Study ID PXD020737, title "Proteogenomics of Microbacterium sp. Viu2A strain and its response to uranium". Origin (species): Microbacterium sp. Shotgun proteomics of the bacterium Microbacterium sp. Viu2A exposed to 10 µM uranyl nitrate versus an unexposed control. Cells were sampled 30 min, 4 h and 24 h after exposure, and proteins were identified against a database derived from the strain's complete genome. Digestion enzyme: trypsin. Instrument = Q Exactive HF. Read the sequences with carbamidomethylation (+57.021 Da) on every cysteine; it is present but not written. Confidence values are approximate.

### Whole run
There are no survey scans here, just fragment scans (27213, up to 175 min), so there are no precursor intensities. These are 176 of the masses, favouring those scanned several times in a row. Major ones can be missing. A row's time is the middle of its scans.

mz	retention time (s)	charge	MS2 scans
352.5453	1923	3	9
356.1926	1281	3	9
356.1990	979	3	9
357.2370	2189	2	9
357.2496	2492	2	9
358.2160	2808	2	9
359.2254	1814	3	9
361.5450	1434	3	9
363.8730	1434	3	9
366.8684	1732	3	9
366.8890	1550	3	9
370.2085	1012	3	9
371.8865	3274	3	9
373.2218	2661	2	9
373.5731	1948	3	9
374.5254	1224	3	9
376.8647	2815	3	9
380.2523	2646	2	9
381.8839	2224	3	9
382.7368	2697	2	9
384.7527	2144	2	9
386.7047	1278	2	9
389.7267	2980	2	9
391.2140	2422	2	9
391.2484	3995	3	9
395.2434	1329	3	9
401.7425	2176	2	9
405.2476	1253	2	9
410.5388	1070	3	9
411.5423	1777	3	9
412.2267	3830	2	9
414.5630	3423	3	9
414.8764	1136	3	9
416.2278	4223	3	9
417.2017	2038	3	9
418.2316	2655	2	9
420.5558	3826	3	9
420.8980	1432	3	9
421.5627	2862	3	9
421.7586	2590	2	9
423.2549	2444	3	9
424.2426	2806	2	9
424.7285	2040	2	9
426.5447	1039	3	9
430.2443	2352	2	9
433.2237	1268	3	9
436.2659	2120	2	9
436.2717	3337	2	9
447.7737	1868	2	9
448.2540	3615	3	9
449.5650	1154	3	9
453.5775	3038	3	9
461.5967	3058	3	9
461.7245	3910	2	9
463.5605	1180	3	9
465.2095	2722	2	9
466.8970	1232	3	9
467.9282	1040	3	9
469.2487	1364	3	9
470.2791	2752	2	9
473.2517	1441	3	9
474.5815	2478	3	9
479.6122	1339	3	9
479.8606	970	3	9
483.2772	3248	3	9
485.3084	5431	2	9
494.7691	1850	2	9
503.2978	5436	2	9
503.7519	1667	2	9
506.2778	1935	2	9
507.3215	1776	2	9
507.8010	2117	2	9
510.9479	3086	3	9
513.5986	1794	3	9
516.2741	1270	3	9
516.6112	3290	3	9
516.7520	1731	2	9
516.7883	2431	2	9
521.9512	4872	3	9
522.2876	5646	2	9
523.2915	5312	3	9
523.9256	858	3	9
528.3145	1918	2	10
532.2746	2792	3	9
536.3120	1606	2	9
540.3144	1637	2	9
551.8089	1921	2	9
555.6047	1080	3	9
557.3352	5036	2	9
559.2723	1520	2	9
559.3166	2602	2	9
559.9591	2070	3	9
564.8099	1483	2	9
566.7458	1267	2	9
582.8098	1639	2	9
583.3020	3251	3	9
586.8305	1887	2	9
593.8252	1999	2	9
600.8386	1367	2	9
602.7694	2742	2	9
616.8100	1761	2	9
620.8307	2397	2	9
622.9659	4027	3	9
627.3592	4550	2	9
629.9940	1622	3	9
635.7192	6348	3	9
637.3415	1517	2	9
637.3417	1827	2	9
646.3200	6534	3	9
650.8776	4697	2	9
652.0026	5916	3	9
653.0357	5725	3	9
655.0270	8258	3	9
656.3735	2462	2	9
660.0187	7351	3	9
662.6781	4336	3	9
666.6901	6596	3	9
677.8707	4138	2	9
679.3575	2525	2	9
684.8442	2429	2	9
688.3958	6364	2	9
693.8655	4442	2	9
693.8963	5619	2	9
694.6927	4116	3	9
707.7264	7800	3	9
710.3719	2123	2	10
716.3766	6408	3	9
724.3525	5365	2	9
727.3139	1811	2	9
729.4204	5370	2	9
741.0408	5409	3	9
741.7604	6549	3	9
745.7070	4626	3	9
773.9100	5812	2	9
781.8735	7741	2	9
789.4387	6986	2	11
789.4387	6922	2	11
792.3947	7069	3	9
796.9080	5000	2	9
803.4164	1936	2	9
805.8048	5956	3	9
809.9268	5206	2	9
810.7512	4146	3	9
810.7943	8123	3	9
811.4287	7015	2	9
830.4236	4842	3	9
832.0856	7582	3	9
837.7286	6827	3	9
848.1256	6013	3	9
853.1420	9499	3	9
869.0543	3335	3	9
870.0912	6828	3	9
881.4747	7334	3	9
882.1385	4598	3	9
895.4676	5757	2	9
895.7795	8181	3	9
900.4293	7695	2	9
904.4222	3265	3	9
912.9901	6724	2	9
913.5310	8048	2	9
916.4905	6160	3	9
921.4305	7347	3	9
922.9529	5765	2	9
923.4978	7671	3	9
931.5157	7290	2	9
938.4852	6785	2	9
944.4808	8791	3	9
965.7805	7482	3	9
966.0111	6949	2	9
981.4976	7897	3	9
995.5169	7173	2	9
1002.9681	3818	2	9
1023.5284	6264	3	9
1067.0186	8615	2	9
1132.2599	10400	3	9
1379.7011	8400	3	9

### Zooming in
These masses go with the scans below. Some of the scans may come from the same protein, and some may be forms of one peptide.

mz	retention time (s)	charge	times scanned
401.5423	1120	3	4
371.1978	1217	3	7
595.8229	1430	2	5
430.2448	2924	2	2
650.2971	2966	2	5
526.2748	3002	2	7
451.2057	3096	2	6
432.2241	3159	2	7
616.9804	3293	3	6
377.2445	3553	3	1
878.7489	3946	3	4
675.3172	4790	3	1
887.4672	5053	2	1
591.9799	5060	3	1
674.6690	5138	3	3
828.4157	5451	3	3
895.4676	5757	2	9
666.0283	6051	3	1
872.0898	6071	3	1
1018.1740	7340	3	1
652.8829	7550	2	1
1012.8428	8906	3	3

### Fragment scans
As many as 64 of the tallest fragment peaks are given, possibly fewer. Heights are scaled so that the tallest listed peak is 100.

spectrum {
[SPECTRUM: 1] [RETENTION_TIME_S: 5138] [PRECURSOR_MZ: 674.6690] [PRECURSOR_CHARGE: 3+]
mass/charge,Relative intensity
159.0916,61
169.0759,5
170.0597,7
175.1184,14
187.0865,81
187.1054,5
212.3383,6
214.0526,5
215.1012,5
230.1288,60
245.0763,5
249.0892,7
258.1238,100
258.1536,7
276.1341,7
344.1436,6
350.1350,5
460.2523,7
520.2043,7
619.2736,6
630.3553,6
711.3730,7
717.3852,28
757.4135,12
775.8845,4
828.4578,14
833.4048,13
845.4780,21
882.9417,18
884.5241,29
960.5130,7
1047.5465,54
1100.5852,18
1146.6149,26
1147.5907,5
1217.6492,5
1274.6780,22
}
Peak assignments:
* 175.1184 = y1+ +R
* 460.2523 = y4+ +GVE
* 630.3553 = y6+ +GL
* 717.3852 = y7+ +S
* 845.4780 = y8+ +K
* 960.5130 = y9+ +D
* 1047.5465 = y10+ +S
* 1146.6149 = y11+ +V
* 1217.6492 = y12+ +A
* 1274.6780 = y13+ +G
* 711.3730 = y14++ +F
* 775.8845 = y15++ +E
* 833.4048 = y16++ +D
* 882.9417 = y17++ +V
* 258.1238 = b2+ +AW
* 828.4578 = y8-NH3+
* 230.1288 = a2+
* 215.1012 = int VD
* 245.0763 = int DE
* 276.1341 = int FGA
* 344.1436 = int VDE
* 159.0916 = Imm-W
What it could be:
1) AWVDEFGAVSDKSGLGVER (0.99)
Source protein: L-glutamate gamma-semialdehyde dehydrogenase (F6W70_01005, A0AAD3ZZ11, Microbacterium maritypicum)

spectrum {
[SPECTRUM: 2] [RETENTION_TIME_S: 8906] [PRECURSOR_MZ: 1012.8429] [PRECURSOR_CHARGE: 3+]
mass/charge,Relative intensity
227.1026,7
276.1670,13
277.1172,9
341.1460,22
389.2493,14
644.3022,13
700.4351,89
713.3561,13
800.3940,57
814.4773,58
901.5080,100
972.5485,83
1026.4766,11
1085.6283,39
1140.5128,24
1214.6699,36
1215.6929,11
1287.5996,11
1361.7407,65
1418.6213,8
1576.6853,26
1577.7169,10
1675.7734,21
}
Peak assignments:
* 276.1670 = y2+ +TR
* 389.2493 = y3+ +L
* 700.4351 = y6+ +PTL
* 814.4773 = y7+ +N
* 901.5080 = y8+ +S
* 972.5485 = y9+ +A
* 1085.6283 = y10+ +L
* 1214.6699 = y11+ +E
* 1361.7407 = y12+ +F
* 713.3561 = b6+
* 800.3940 = b7+ +S
* 1026.4766 = b9+ +PE
* 1140.5128 = b10+ +N
* 1287.5996 = b11+ +F
* 644.3022 = b11++
* 1418.6213 = b12+ +M
* 1576.6853 = b14+ +SA
* 1675.7734 = b15+ +V
* 227.1026 = int PE
* 277.1172 = int FE
* 341.1460 = int PEN
What it could be:
1) RLEENASPENFMSAVFELASNPTLLTR (0.99)
Source protein: L-glutamate gamma-semialdehyde dehydrogenase (F6W70_01005, A0AAD3ZZ11, Microbacterium maritypicum)

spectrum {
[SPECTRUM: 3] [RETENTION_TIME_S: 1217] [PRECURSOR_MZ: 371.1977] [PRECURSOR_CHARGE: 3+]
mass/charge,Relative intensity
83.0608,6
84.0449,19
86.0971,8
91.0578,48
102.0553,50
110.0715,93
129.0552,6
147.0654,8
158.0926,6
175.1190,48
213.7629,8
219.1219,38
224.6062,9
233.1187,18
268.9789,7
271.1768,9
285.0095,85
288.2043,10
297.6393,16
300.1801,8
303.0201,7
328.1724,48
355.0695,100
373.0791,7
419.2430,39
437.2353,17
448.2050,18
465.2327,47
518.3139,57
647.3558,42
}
Peak assignments:
* 175.1190 = y1+ +R
* 288.2043 = y2+ +I
* 419.2430 = y3+ +M
* 518.3139 = y4+ +V
* 647.3558 = y5+ +E
* 328.1724 = b3+ +RGN
* 465.2327 = b4+ +H
* 233.1187 = b4++
* 297.6393 = b5++ +E
* 158.0926 = y1-NH3+
* 271.1768 = y2-NH3+
* 448.2050 = b4-NH3+
* 224.6062 = b4-NH3++
* 300.1801 = a3+
* 437.2353 = a4+
* 84.0449 = Imm-E-H2O
* 86.0971 = Imm-L/I
* 102.0553 = Imm-E
* 110.0715 = Imm-H
What it could be:
1) RGNHEVMIR (0.99)
Source protein: Aconitate hydratase A (F6W70_08850, A0AAD3X587, Microbacterium maritypicum)

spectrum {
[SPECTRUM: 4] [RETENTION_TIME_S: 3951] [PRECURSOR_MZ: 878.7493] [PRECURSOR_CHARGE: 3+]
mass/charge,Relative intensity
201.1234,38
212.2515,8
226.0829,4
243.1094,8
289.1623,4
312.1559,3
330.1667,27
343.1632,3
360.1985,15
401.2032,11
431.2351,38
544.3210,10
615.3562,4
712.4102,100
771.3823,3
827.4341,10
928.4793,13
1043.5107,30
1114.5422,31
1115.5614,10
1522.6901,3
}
Peak assignments:
* 289.1623 = y2+ +NR
* 360.1985 = y3+ +A
* 431.2351 = y4+ +A
* 544.3210 = y5+ +I
* 615.3562 = y6+ +A
* 712.4102 = y7+ +P
* 827.4341 = y8+ +D
* 928.4793 = y9+ +T
* 1043.5107 = y10+ +D
* 1114.5422 = y11+ +A
* 201.1234 = b2+ +TV
* 330.1667 = b3+ +E
* 401.2032 = b4+ +A
* 312.1559 = b3-H2O+
* 243.1094 = int NQ
* 343.1632 = int PSGT
What it could be:
1) TVEAPSGTTTGFENQADTDPAIAANR (0.99)
Source protein: L-glutamate gamma-semialdehyde dehydrogenase (F6W70_01005, A0AAD3ZZ11, Microbacterium maritypicum)

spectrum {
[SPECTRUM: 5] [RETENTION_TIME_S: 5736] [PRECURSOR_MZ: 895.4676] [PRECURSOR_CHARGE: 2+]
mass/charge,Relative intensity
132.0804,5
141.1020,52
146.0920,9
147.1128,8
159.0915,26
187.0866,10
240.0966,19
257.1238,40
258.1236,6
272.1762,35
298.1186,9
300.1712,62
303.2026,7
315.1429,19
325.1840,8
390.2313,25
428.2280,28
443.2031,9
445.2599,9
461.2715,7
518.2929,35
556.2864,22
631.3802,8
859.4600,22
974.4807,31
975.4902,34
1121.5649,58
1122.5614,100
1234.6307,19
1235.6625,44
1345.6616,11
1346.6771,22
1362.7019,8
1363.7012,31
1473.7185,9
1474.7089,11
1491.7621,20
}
Peak assignments:
* 147.1128 = y1+ +K
* 303.2026 = y3+ +GV
* 390.2313 = y4+ +S
* 461.2715 = y5+ +A
* 518.2929 = y6+ +G
* 631.3802 = y7+ +L
* 859.4600 = y9+ +NN
* 974.4807 = y10+ +D
* 1121.5649 = y11+ +F
* 1234.6307 = y12+ +I
* 1362.7019 = y13+ +Q
* 300.1712 = b2+ +IW
* 428.2280 = b3+ +Q
* 556.2864 = b4+ +Q
* 1345.6616 = y13-NH3+
* 1473.7185 = y14-NH3+
* 272.1762 = a2+
* 257.1238 = int QQ
* 315.1429 = int WQ
* 443.2031 = int WQQ
* 159.0915 = Imm-W
* 975.4902 = y10+ 13C
What it could be:
1) IWQQIFDNNLGASGVK (0.99)
Source protein: ABC transporter substrate-binding protein (F6W70_15615, A0A4Y4B383, Microbacterium maritypicum)

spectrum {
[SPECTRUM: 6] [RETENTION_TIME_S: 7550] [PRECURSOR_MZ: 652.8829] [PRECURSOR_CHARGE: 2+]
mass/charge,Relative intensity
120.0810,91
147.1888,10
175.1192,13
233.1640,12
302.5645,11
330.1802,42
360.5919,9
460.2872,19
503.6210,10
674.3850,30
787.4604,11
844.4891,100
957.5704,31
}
Peak assignments:
* 175.1192 = y1+ +R
* 460.2872 = y4+ +TIA
* 674.3850 = y6+ +VD
* 787.4604 = y7+ +I
* 844.4891 = y8+ +G
* 957.5704 = y9+ +L
* 330.1802 = b3-H2O+
* 120.0810 = Imm-F
What it could be:
1) LSFLGIVDTIAR (0.99)
Source protein: 1-deoxy-D-xylulose-5-phosphate reductoisomerase (dxr, A0ACD4B1V4, Microbacterium maritypicum)

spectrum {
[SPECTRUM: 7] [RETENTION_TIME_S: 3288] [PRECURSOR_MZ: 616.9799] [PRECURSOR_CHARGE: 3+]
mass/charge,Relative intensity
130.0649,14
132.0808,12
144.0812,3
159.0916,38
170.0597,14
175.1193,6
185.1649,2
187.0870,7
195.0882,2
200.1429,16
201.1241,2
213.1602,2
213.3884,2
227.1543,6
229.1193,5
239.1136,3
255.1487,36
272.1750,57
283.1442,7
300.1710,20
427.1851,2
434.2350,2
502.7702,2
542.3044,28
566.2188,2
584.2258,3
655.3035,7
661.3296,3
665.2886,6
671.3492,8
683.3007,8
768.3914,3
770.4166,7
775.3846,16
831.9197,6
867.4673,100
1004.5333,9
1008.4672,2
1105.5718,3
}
Peak assignments:
* 175.1193 = y1+ +R
* 542.3044 = y5+
* 671.3492 = y6+ +E
* 770.4166 = y7+ +V
* 867.4673 = y8+ +P
* 434.2350 = y8++
* 1004.5333 = y9+ +H
* 502.7702 = y9++
* 1105.5718 = y10+ +T
* 661.3296 = y12++ +SE
* 775.3846 = y14++ +VE
* 831.9197 = y15++ +L
* 300.1710 = b2+ +WL
* 272.1750 = a2+
* 185.1649 = int LV-CO
* 201.1241 = int VE-CO
* 213.1602 = int LV
* 229.1193 = int VE
* 239.1136 = int TH
* 159.0916 = Imm-W
What it could be:
1) WLVESETHPVEPAAQR (0.99)
Source protein: L-glutamate gamma-semialdehyde dehydrogenase (F6W70_01005, A0AAD3ZZ11, Microbacterium maritypicum)

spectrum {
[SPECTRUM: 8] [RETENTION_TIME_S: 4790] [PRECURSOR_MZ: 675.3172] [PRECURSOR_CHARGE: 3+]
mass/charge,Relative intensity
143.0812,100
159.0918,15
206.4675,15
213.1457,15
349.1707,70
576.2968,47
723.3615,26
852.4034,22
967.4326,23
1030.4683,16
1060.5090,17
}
Peak assignments:
* 349.1707 = y3+ +SDK
* 576.2968 = y6+ +GAV
* 723.3615 = y7+ +F
* 852.4034 = y8+ +E
* 967.4326 = y9+ +D
* 143.0812 = b2+ +AA
* 159.0918 = Imm-W
What it could be:
1) AAASDERAWVDEFGAVSDK (0.90)
Source protein: L-glutamate gamma-semialdehyde dehydrogenase (F6W70_01005, A0AAD3ZZ11, Microbacterium maritypicum)

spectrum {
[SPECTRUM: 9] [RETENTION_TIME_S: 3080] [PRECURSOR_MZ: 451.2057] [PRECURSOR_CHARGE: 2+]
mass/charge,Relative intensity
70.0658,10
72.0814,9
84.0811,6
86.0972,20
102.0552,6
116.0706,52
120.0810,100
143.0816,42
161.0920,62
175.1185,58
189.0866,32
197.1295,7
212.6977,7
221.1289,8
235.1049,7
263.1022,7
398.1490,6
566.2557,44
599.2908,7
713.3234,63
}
Peak assignments: none
What it could be: unassigned

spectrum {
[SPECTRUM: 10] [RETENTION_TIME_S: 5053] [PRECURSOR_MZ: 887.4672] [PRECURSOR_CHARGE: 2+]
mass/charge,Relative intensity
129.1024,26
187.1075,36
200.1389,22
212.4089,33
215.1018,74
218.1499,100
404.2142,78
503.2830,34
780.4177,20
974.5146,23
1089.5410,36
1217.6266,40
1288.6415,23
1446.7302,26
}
Peak assignments:
* 218.1499 = y2+ +AK
* 404.2142 = y4+ +GE
* 503.2830 = y5+ +V
* 974.5146 = y10+
* 1089.5410 = y11+ +D
* 1217.6266 = y12+ +K
* 1446.7302 = y15+ +GTA
* 780.4177 = y16++ +L
* 215.1018 = b2+ +DV
* 129.1024 = y1-H2O+
* 200.1389 = y2-H2O+
* 187.1075 = a2+
What it could be:
1) DVLGTAKDEAATVVGEAK (0.90)
Source protein: Uncharacterized protein (MLI01_31970, A0A4Y4BC04, Microbacterium maritypicum)

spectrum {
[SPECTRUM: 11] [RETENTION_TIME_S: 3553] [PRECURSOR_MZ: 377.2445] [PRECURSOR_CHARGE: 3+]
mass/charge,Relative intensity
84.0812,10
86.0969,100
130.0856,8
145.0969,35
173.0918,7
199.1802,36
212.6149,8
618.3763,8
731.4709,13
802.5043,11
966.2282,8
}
Peak assignments:
* 618.3763 = y5+
* 731.4709 = y6+ +L
* 802.5043 = y7+ +A
* 130.0856 = y1-NH3+
* 199.1802 = a2+
* 145.0969 = int TA-CO
* 173.0918 = int TA
* 84.0812 = Imm-K-NH3
* 86.0969 = Imm-L/I
What it could be:
1) LLTALTKLEK (0.90)
Source protein: L-glutamate gamma-semialdehyde dehydrogenase (F6W70_01005, A0AAD3ZZ11, Microbacterium maritypicum)

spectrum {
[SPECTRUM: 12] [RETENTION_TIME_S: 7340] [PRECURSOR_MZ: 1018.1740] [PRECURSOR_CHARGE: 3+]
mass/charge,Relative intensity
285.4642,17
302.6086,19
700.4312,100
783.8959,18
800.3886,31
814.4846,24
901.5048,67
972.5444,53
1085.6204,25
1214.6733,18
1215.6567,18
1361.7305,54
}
Against scan 2, this peptide measures about 15.99 Da heavier. The peaks in common include that scan's b7+, y6+, y7+, y8+, y9+, y10+, y11+ and y12+.
Peak assignments:
* 700.4312 = y6+
* 814.4846 = y7+ +N
* 901.5048 = y8+ +S
* 972.5444 = y9+ +A
* 1085.6204 = y10+ +L
* 1214.6733 = y11+ +E
* 1361.7305 = y12+ +F
* 800.3886 = b7+
What it could be:
1) RLEENASPENFM[Oxidation]SAVFELASNPTLLTR (0.90)
Source protein: L-glutamate gamma-semialdehyde dehydrogenase (F6W70_01005, A0AAD3ZZ11, Microbacterium maritypicum)

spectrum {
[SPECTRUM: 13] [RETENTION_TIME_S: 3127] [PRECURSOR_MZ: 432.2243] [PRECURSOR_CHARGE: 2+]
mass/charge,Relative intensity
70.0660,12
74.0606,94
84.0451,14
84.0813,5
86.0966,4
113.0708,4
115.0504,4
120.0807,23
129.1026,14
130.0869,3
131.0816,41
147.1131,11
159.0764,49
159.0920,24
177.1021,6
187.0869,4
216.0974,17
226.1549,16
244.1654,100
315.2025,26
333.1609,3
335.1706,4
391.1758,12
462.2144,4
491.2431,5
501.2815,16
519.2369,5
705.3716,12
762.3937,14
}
Peak assignments:
* 147.1131 = y1+ +K
* 244.1654 = y2+ +P
* 315.2025 = y3+ +A
* 501.2815 = y4+ +W
* 705.3716 = y6+ +GF
* 762.3937 = y7+ +G
* 159.0764 = b2+ +TG
* 216.0974 = b3+ +G
* 129.1026 = y1-H2O+
* 130.0869 = y1-NH3+
* 226.1549 = y2-H2O+
* 74.0606 = a1+
* 131.0816 = a2+
* 115.0504 = int GG
* 391.1758 = int GFW
* 462.2144 = int GFWA
* 70.0660 = Imm-P
* 84.0813 = Imm-K-NH3
* 120.0807 = Imm-F
* 159.0920 = Imm-W
What it could be:
1) TGGFWAPK (0.99)
Source protein: L-glutamate gamma-semialdehyde dehydrogenase (F6W70_01005, A0AAD3ZZ11, Microbacterium maritypicum)

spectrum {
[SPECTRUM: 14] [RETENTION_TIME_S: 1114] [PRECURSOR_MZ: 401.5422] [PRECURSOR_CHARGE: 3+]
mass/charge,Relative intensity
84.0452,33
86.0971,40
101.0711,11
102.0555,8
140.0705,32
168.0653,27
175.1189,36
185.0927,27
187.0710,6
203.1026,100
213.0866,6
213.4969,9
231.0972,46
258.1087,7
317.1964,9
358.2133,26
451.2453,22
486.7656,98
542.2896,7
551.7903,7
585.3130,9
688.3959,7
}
Peak assignments:
* 175.1189 = y1+ +R
* 317.1964 = y3+ +AA
* 358.2133 = y6++ +IRE
* 451.2453 = y8++ +GE
* 486.7656 = y9++ +A
* 231.0972 = b2+ +TE
* 585.3130 = y5-NH3+
* 213.0866 = b2-H2O+
* 203.1026 = a2+
* 187.0710 = int GE
* 258.1087 = int EAG
* 84.0452 = Imm-E-H2O
* 86.0971 = Imm-L/I
* 102.0555 = Imm-E
What it could be:
1) TEAGEIREAAR (0.99)
Source protein: F0F1 ATP synthase subunit B (NMQ05_10740, A0ACD4B1V9, Microbacterium maritypicum)

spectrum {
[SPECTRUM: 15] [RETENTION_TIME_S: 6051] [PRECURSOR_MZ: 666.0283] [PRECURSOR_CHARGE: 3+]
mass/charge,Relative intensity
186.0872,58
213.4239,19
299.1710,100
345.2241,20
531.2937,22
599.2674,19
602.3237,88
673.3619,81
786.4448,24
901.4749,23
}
Peak assignments:
* 345.2241 = y3+ +VAR
* 602.3237 = y6+ +AAD
* 673.3619 = y7+ +A
* 786.4448 = y8+ +L
* 901.4749 = y9+ +D
* 186.0872 = b2+ +NA
* 299.1710 = b3+ +I
* 599.2674 = int PSADLD
What it could be:
1) NAIIVTPSADLDLAAADVAR (0.90)
Source protein: L-glutamate gamma-semialdehyde dehydrogenase (F6W70_01005, A0AAD3ZZ11, Microbacterium maritypicum)

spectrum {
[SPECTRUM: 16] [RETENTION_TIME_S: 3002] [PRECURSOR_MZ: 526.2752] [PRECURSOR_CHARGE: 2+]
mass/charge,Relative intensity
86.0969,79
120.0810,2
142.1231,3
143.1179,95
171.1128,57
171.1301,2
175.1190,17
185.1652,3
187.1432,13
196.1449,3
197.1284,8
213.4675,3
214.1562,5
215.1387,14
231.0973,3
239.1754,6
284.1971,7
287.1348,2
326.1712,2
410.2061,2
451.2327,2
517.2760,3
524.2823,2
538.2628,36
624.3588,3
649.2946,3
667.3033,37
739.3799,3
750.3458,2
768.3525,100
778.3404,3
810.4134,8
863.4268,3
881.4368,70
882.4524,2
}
Peak assignments:
* 175.1190 = y1+ +R
* 451.2327 = y3+ +FE
* 538.2628 = y4+ +S
* 667.3033 = y5+ +E
* 768.3525 = y6+ +T
* 881.4368 = y7+ +I
* 171.1128 = b2+ +AV
* 284.1971 = b3+ +I
* 287.1348 = y2-NH3+
* 649.2946 = y5-H2O+
* 750.3458 = y6-H2O+
* 863.4268 = y7-H2O+
* 143.1179 = a2+
* 187.1432 = int IT-CO
* 197.1284 = int IT-H2O
* 215.1387 = int IT
* 231.0973 = int TE
* 86.0969 = Imm-L/I
* 120.0810 = Imm-F
What it could be:
1) AVITESFER (0.99)
Source protein: Aconitate hydratase A (F6W70_08850, A0AAD3X587, Microbacterium maritypicum)

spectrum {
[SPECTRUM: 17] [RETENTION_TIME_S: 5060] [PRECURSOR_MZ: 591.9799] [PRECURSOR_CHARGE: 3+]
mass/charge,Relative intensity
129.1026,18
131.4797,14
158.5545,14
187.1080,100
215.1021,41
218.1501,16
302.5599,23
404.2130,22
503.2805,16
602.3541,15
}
The same neutral mass as scan 10, in a different charge state and at about the same time. The peaks in common include that scan's b2+, y2+, y4+ and y5+.
Peak assignments:
* 218.1501 = y2+ +AK
* 404.2130 = y4+ +GE
* 503.2805 = y5+ +V
* 602.3541 = y6+ +V
* 215.1021 = b2+ +DV
* 129.1026 = y1-H2O+
* 187.1080 = a2+
What it could be:
1) DVLGTAKDEAATVVGEAK (0.90)
Source protein: Uncharacterized protein (MLI01_31970, A0A4Y4BC04, Microbacterium maritypicum)

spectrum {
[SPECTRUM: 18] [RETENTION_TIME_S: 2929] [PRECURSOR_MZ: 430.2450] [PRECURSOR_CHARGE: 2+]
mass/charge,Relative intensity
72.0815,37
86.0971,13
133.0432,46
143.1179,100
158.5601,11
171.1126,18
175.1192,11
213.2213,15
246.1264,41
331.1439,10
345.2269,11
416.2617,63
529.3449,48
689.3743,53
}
Peak assignments:
* 175.1192 = y1+ +R
* 345.2269 = y3+ +LG
* 416.2617 = y4+ +A
* 529.3449 = y5+ +L
* 689.3743 = y6+ +C
* 171.1126 = b2+ +AV
* 331.1439 = b3+ +C
* 143.1179 = a2+
* 72.0815 = Imm-V
* 86.0971 = Imm-L/I
* 133.0432 = Imm-C(cam)
What it could be:
1) AVCLALGR (0.99)
Source protein: Dihydrolipoamide acetyltransferase component of pyruvate dehydrogenase complex (F6W70_08040, A0AAD3X6L9, Microbacterium maritypicum)

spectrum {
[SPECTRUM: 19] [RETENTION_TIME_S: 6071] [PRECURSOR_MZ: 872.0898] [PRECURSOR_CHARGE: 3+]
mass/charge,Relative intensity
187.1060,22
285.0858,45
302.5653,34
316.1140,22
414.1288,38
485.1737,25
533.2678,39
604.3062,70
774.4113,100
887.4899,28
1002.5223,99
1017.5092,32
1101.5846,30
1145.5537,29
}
Peak assignments:
* 533.2678 = y5+
* 604.3062 = y6+ +A
* 774.4113 = y8+ +GI
* 887.4899 = y9+ +L
* 1002.5223 = y10+ +D
* 1101.5846 = y11+ +V
* 316.1140 = int DEA
What it could be:
1) WDEAAGEIVQHNYVDLGIAAATDR (0.90)
Source protein: Dihydrolipoamide acetyltransferase component of pyruvate dehydrogenase complex (F6W70_08040, A0AAD3X6L9, Microbacterium maritypicum)

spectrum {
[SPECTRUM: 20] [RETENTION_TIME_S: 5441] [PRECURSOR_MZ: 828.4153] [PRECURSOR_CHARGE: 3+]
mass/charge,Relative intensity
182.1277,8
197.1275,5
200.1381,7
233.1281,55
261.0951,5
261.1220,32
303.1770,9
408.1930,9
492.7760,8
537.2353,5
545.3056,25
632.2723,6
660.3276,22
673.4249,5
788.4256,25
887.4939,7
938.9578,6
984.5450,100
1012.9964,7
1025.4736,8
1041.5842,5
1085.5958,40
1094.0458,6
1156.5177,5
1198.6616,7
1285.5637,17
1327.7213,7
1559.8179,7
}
Peak assignments:
* 303.1770 = y3+ +GAR
* 545.3056 = y5+ +IE
* 660.3276 = y6+ +D
* 788.4256 = y7+ +K
* 887.4939 = y8+ +V
* 984.5450 = y9+ +P
* 492.7760 = y9++
* 1085.5958 = y10+ +T
* 1327.7213 = y12+ +EL
* 1559.8179 = y14+ +TM
* 938.9578 = y17++ +EGM
* 200.1381 = b2+ +KA
* 1025.4736 = b9+
* 1156.5177 = b10+ +M
* 1285.5637 = b11+ +E
* 182.1277 = b2-H2O+
* 197.1275 = int PV
* 233.1281 = int PY-CO
* 261.1220 = int PY
* 408.1930 = int PYF
* 537.2353 = int PYFE
What it could be:
1) KAPYFEGMTMELTPVKDIEGAR (0.99)
Source protein: Aconitate hydratase A (F6W70_08850, A0AAD3X587, Microbacterium maritypicum)

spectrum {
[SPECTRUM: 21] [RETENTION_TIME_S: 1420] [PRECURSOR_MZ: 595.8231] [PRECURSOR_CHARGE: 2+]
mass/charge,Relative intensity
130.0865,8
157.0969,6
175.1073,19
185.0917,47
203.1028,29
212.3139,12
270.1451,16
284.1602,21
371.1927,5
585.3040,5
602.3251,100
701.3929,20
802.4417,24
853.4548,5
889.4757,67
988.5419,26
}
Peak assignments:
* 602.3251 = y5+
* 701.3929 = y6+ +V
* 802.4417 = y7+ +T
* 889.4757 = y8+ +S
* 988.5419 = y9+ +V
* 203.1028 = b2+ +TT
* 585.3040 = y5-NH3+
* 185.0917 = b2-H2O+
* 284.1602 = b3-H2O+
* 371.1927 = b4-H2O+
* 175.1073 = a2+
What it could be:
1) TTVSTVPTTQR (0.99)
Source protein: biotin carboxylase (F6W70_11620, A0AAD3X0K8, Microbacterium maritypicum)

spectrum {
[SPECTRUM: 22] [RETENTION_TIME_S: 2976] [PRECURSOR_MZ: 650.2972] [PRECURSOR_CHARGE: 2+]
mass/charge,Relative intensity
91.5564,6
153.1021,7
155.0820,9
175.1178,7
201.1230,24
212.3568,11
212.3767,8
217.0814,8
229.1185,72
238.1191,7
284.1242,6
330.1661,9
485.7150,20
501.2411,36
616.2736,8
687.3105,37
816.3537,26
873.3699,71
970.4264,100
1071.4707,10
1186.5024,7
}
Peak assignments:
* 175.1178 = y1+ +R
* 501.2411 = y3+ +YY
* 616.2736 = y4+ +D
* 687.3105 = y5+ +A
* 816.3537 = y6+ +E
* 873.3699 = y7+ +G
* 970.4264 = y8+ +P
* 485.7150 = y8++
* 1071.4707 = y9+ +T
* 1186.5024 = y10+ +D
* 229.1185 = b2+ +ID
* 330.1661 = b3+ +T
* 201.1230 = a2+
* 155.0820 = int PG
* 217.0814 = int DT
* 284.1242 = int PGE
What it could be:
1) IDTPGEADYYR (0.99)
Source protein: Aconitate hydratase A (F6W70_08850, A0AAD3X587, Microbacterium maritypicum)

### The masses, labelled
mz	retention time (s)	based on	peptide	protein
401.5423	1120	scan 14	TEAGEIREAAR	F0F1 ATP synthase subunit B (A0ACD4B1V9)
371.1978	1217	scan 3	RGNHEVMIR	Aconitate hydratase A (A0AAD3X587)
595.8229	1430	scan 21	TTVSTVPTTQR	biotin carboxylase (A0AAD3X0K8)
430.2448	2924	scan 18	AVCLALGR	Dihydrolipoamide acetyltransferase component of pyruvate dehydrogenase complex (A0AAD3X6L9)
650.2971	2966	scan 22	IDTPGEADYYR	Aconitate hydratase A (A0AAD3X587)
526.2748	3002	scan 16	AVITESFER	Aconitate hydratase A (A0AAD3X587)
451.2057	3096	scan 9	not assigned	-
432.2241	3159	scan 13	TGGFWAPK	L-glutamate gamma-semialdehyde dehydrogenase (A0AAD3ZZ11)
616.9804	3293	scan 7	WLVESETHPVEPAAQR	L-glutamate gamma-semialdehyde dehydrogenase (A0AAD3ZZ11)
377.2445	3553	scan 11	LLTALTKLEK	L-glutamate gamma-semialdehyde dehydrogenase (A0AAD3ZZ11)
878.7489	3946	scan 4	TVEAPSGTTTGFENQADTDPAIAANR	L-glutamate gamma-semialdehyde dehydrogenase (A0AAD3ZZ11)
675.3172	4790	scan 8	AAASDERAWVDEFGAVSDK	L-glutamate gamma-semialdehyde dehydrogenase (A0AAD3ZZ11)
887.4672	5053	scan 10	DVLGTAKDEAATVVGEAK	Uncharacterized protein (A0A4Y4BC04)
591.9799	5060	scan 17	DVLGTAKDEAATVVGEAK	Uncharacterized protein (A0A4Y4BC04)
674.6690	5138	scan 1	AWVDEFGAVSDKSGLGVER	L-glutamate gamma-semialdehyde dehydrogenase (A0AAD3ZZ11)
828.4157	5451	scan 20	KAPYFEGMTMELTPVKDIEGAR	Aconitate hydratase A (A0AAD3X587)
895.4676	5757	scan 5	IWQQIFDNNLGASGVK	ABC transporter substrate-binding protein (A0A4Y4B383)
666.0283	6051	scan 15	NAIIVTPSADLDLAAADVAR	L-glutamate gamma-semialdehyde dehydrogenase (A0AAD3ZZ11)
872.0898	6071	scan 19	WDEAAGEIVQHNYVDLGIAAATDR	Dihydrolipoamide acetyltransferase component of pyruvate dehydrogenase complex (A0AAD3X6L9)
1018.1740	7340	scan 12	RLEENASPENFM[Oxidation]SAVFELASNPTLLTR	L-glutamate gamma-semialdehyde dehydrogenase (A0AAD3ZZ11)
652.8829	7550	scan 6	LSFLGIVDTIAR	dxr
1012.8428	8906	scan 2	RLEENASPENFMSAVFELASNPTLLTR	L-glutamate gamma-semialdehyde dehydrogenase (A0AAD3ZZ11)

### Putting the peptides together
- Scans 1, 2, 4, 7, 8, 11, 12, 13 and 15: 8 peptides of L-glutamate gamma-semialdehyde dehydrogenase (F6W70_01005, A0AAD3ZZ11, Microbacterium maritypicum). These scans cover residues 22-37, 92-99, 418-444, 474-499, 728-747, 809-818 and 988-1013 of its 1156 residues.
- Scans 3, 16, 20 and 22: 4 peptides of Aconitate hydratase A (F6W70_08850, A0AAD3X587, Microbacterium maritypicum). These scans cover residues 680-701, 748-756, 838-846 and 921-931 of its 944 residues.
- Scans 18 and 19: 2 peptides of Dihydrolipoamide acetyltransferase component of pyruvate dehydrogenase complex (F6W70_08040, A0AAD3X6L9, Microbacterium maritypicum). These scans cover residues 287-294 and 302-325 of its 453 residues.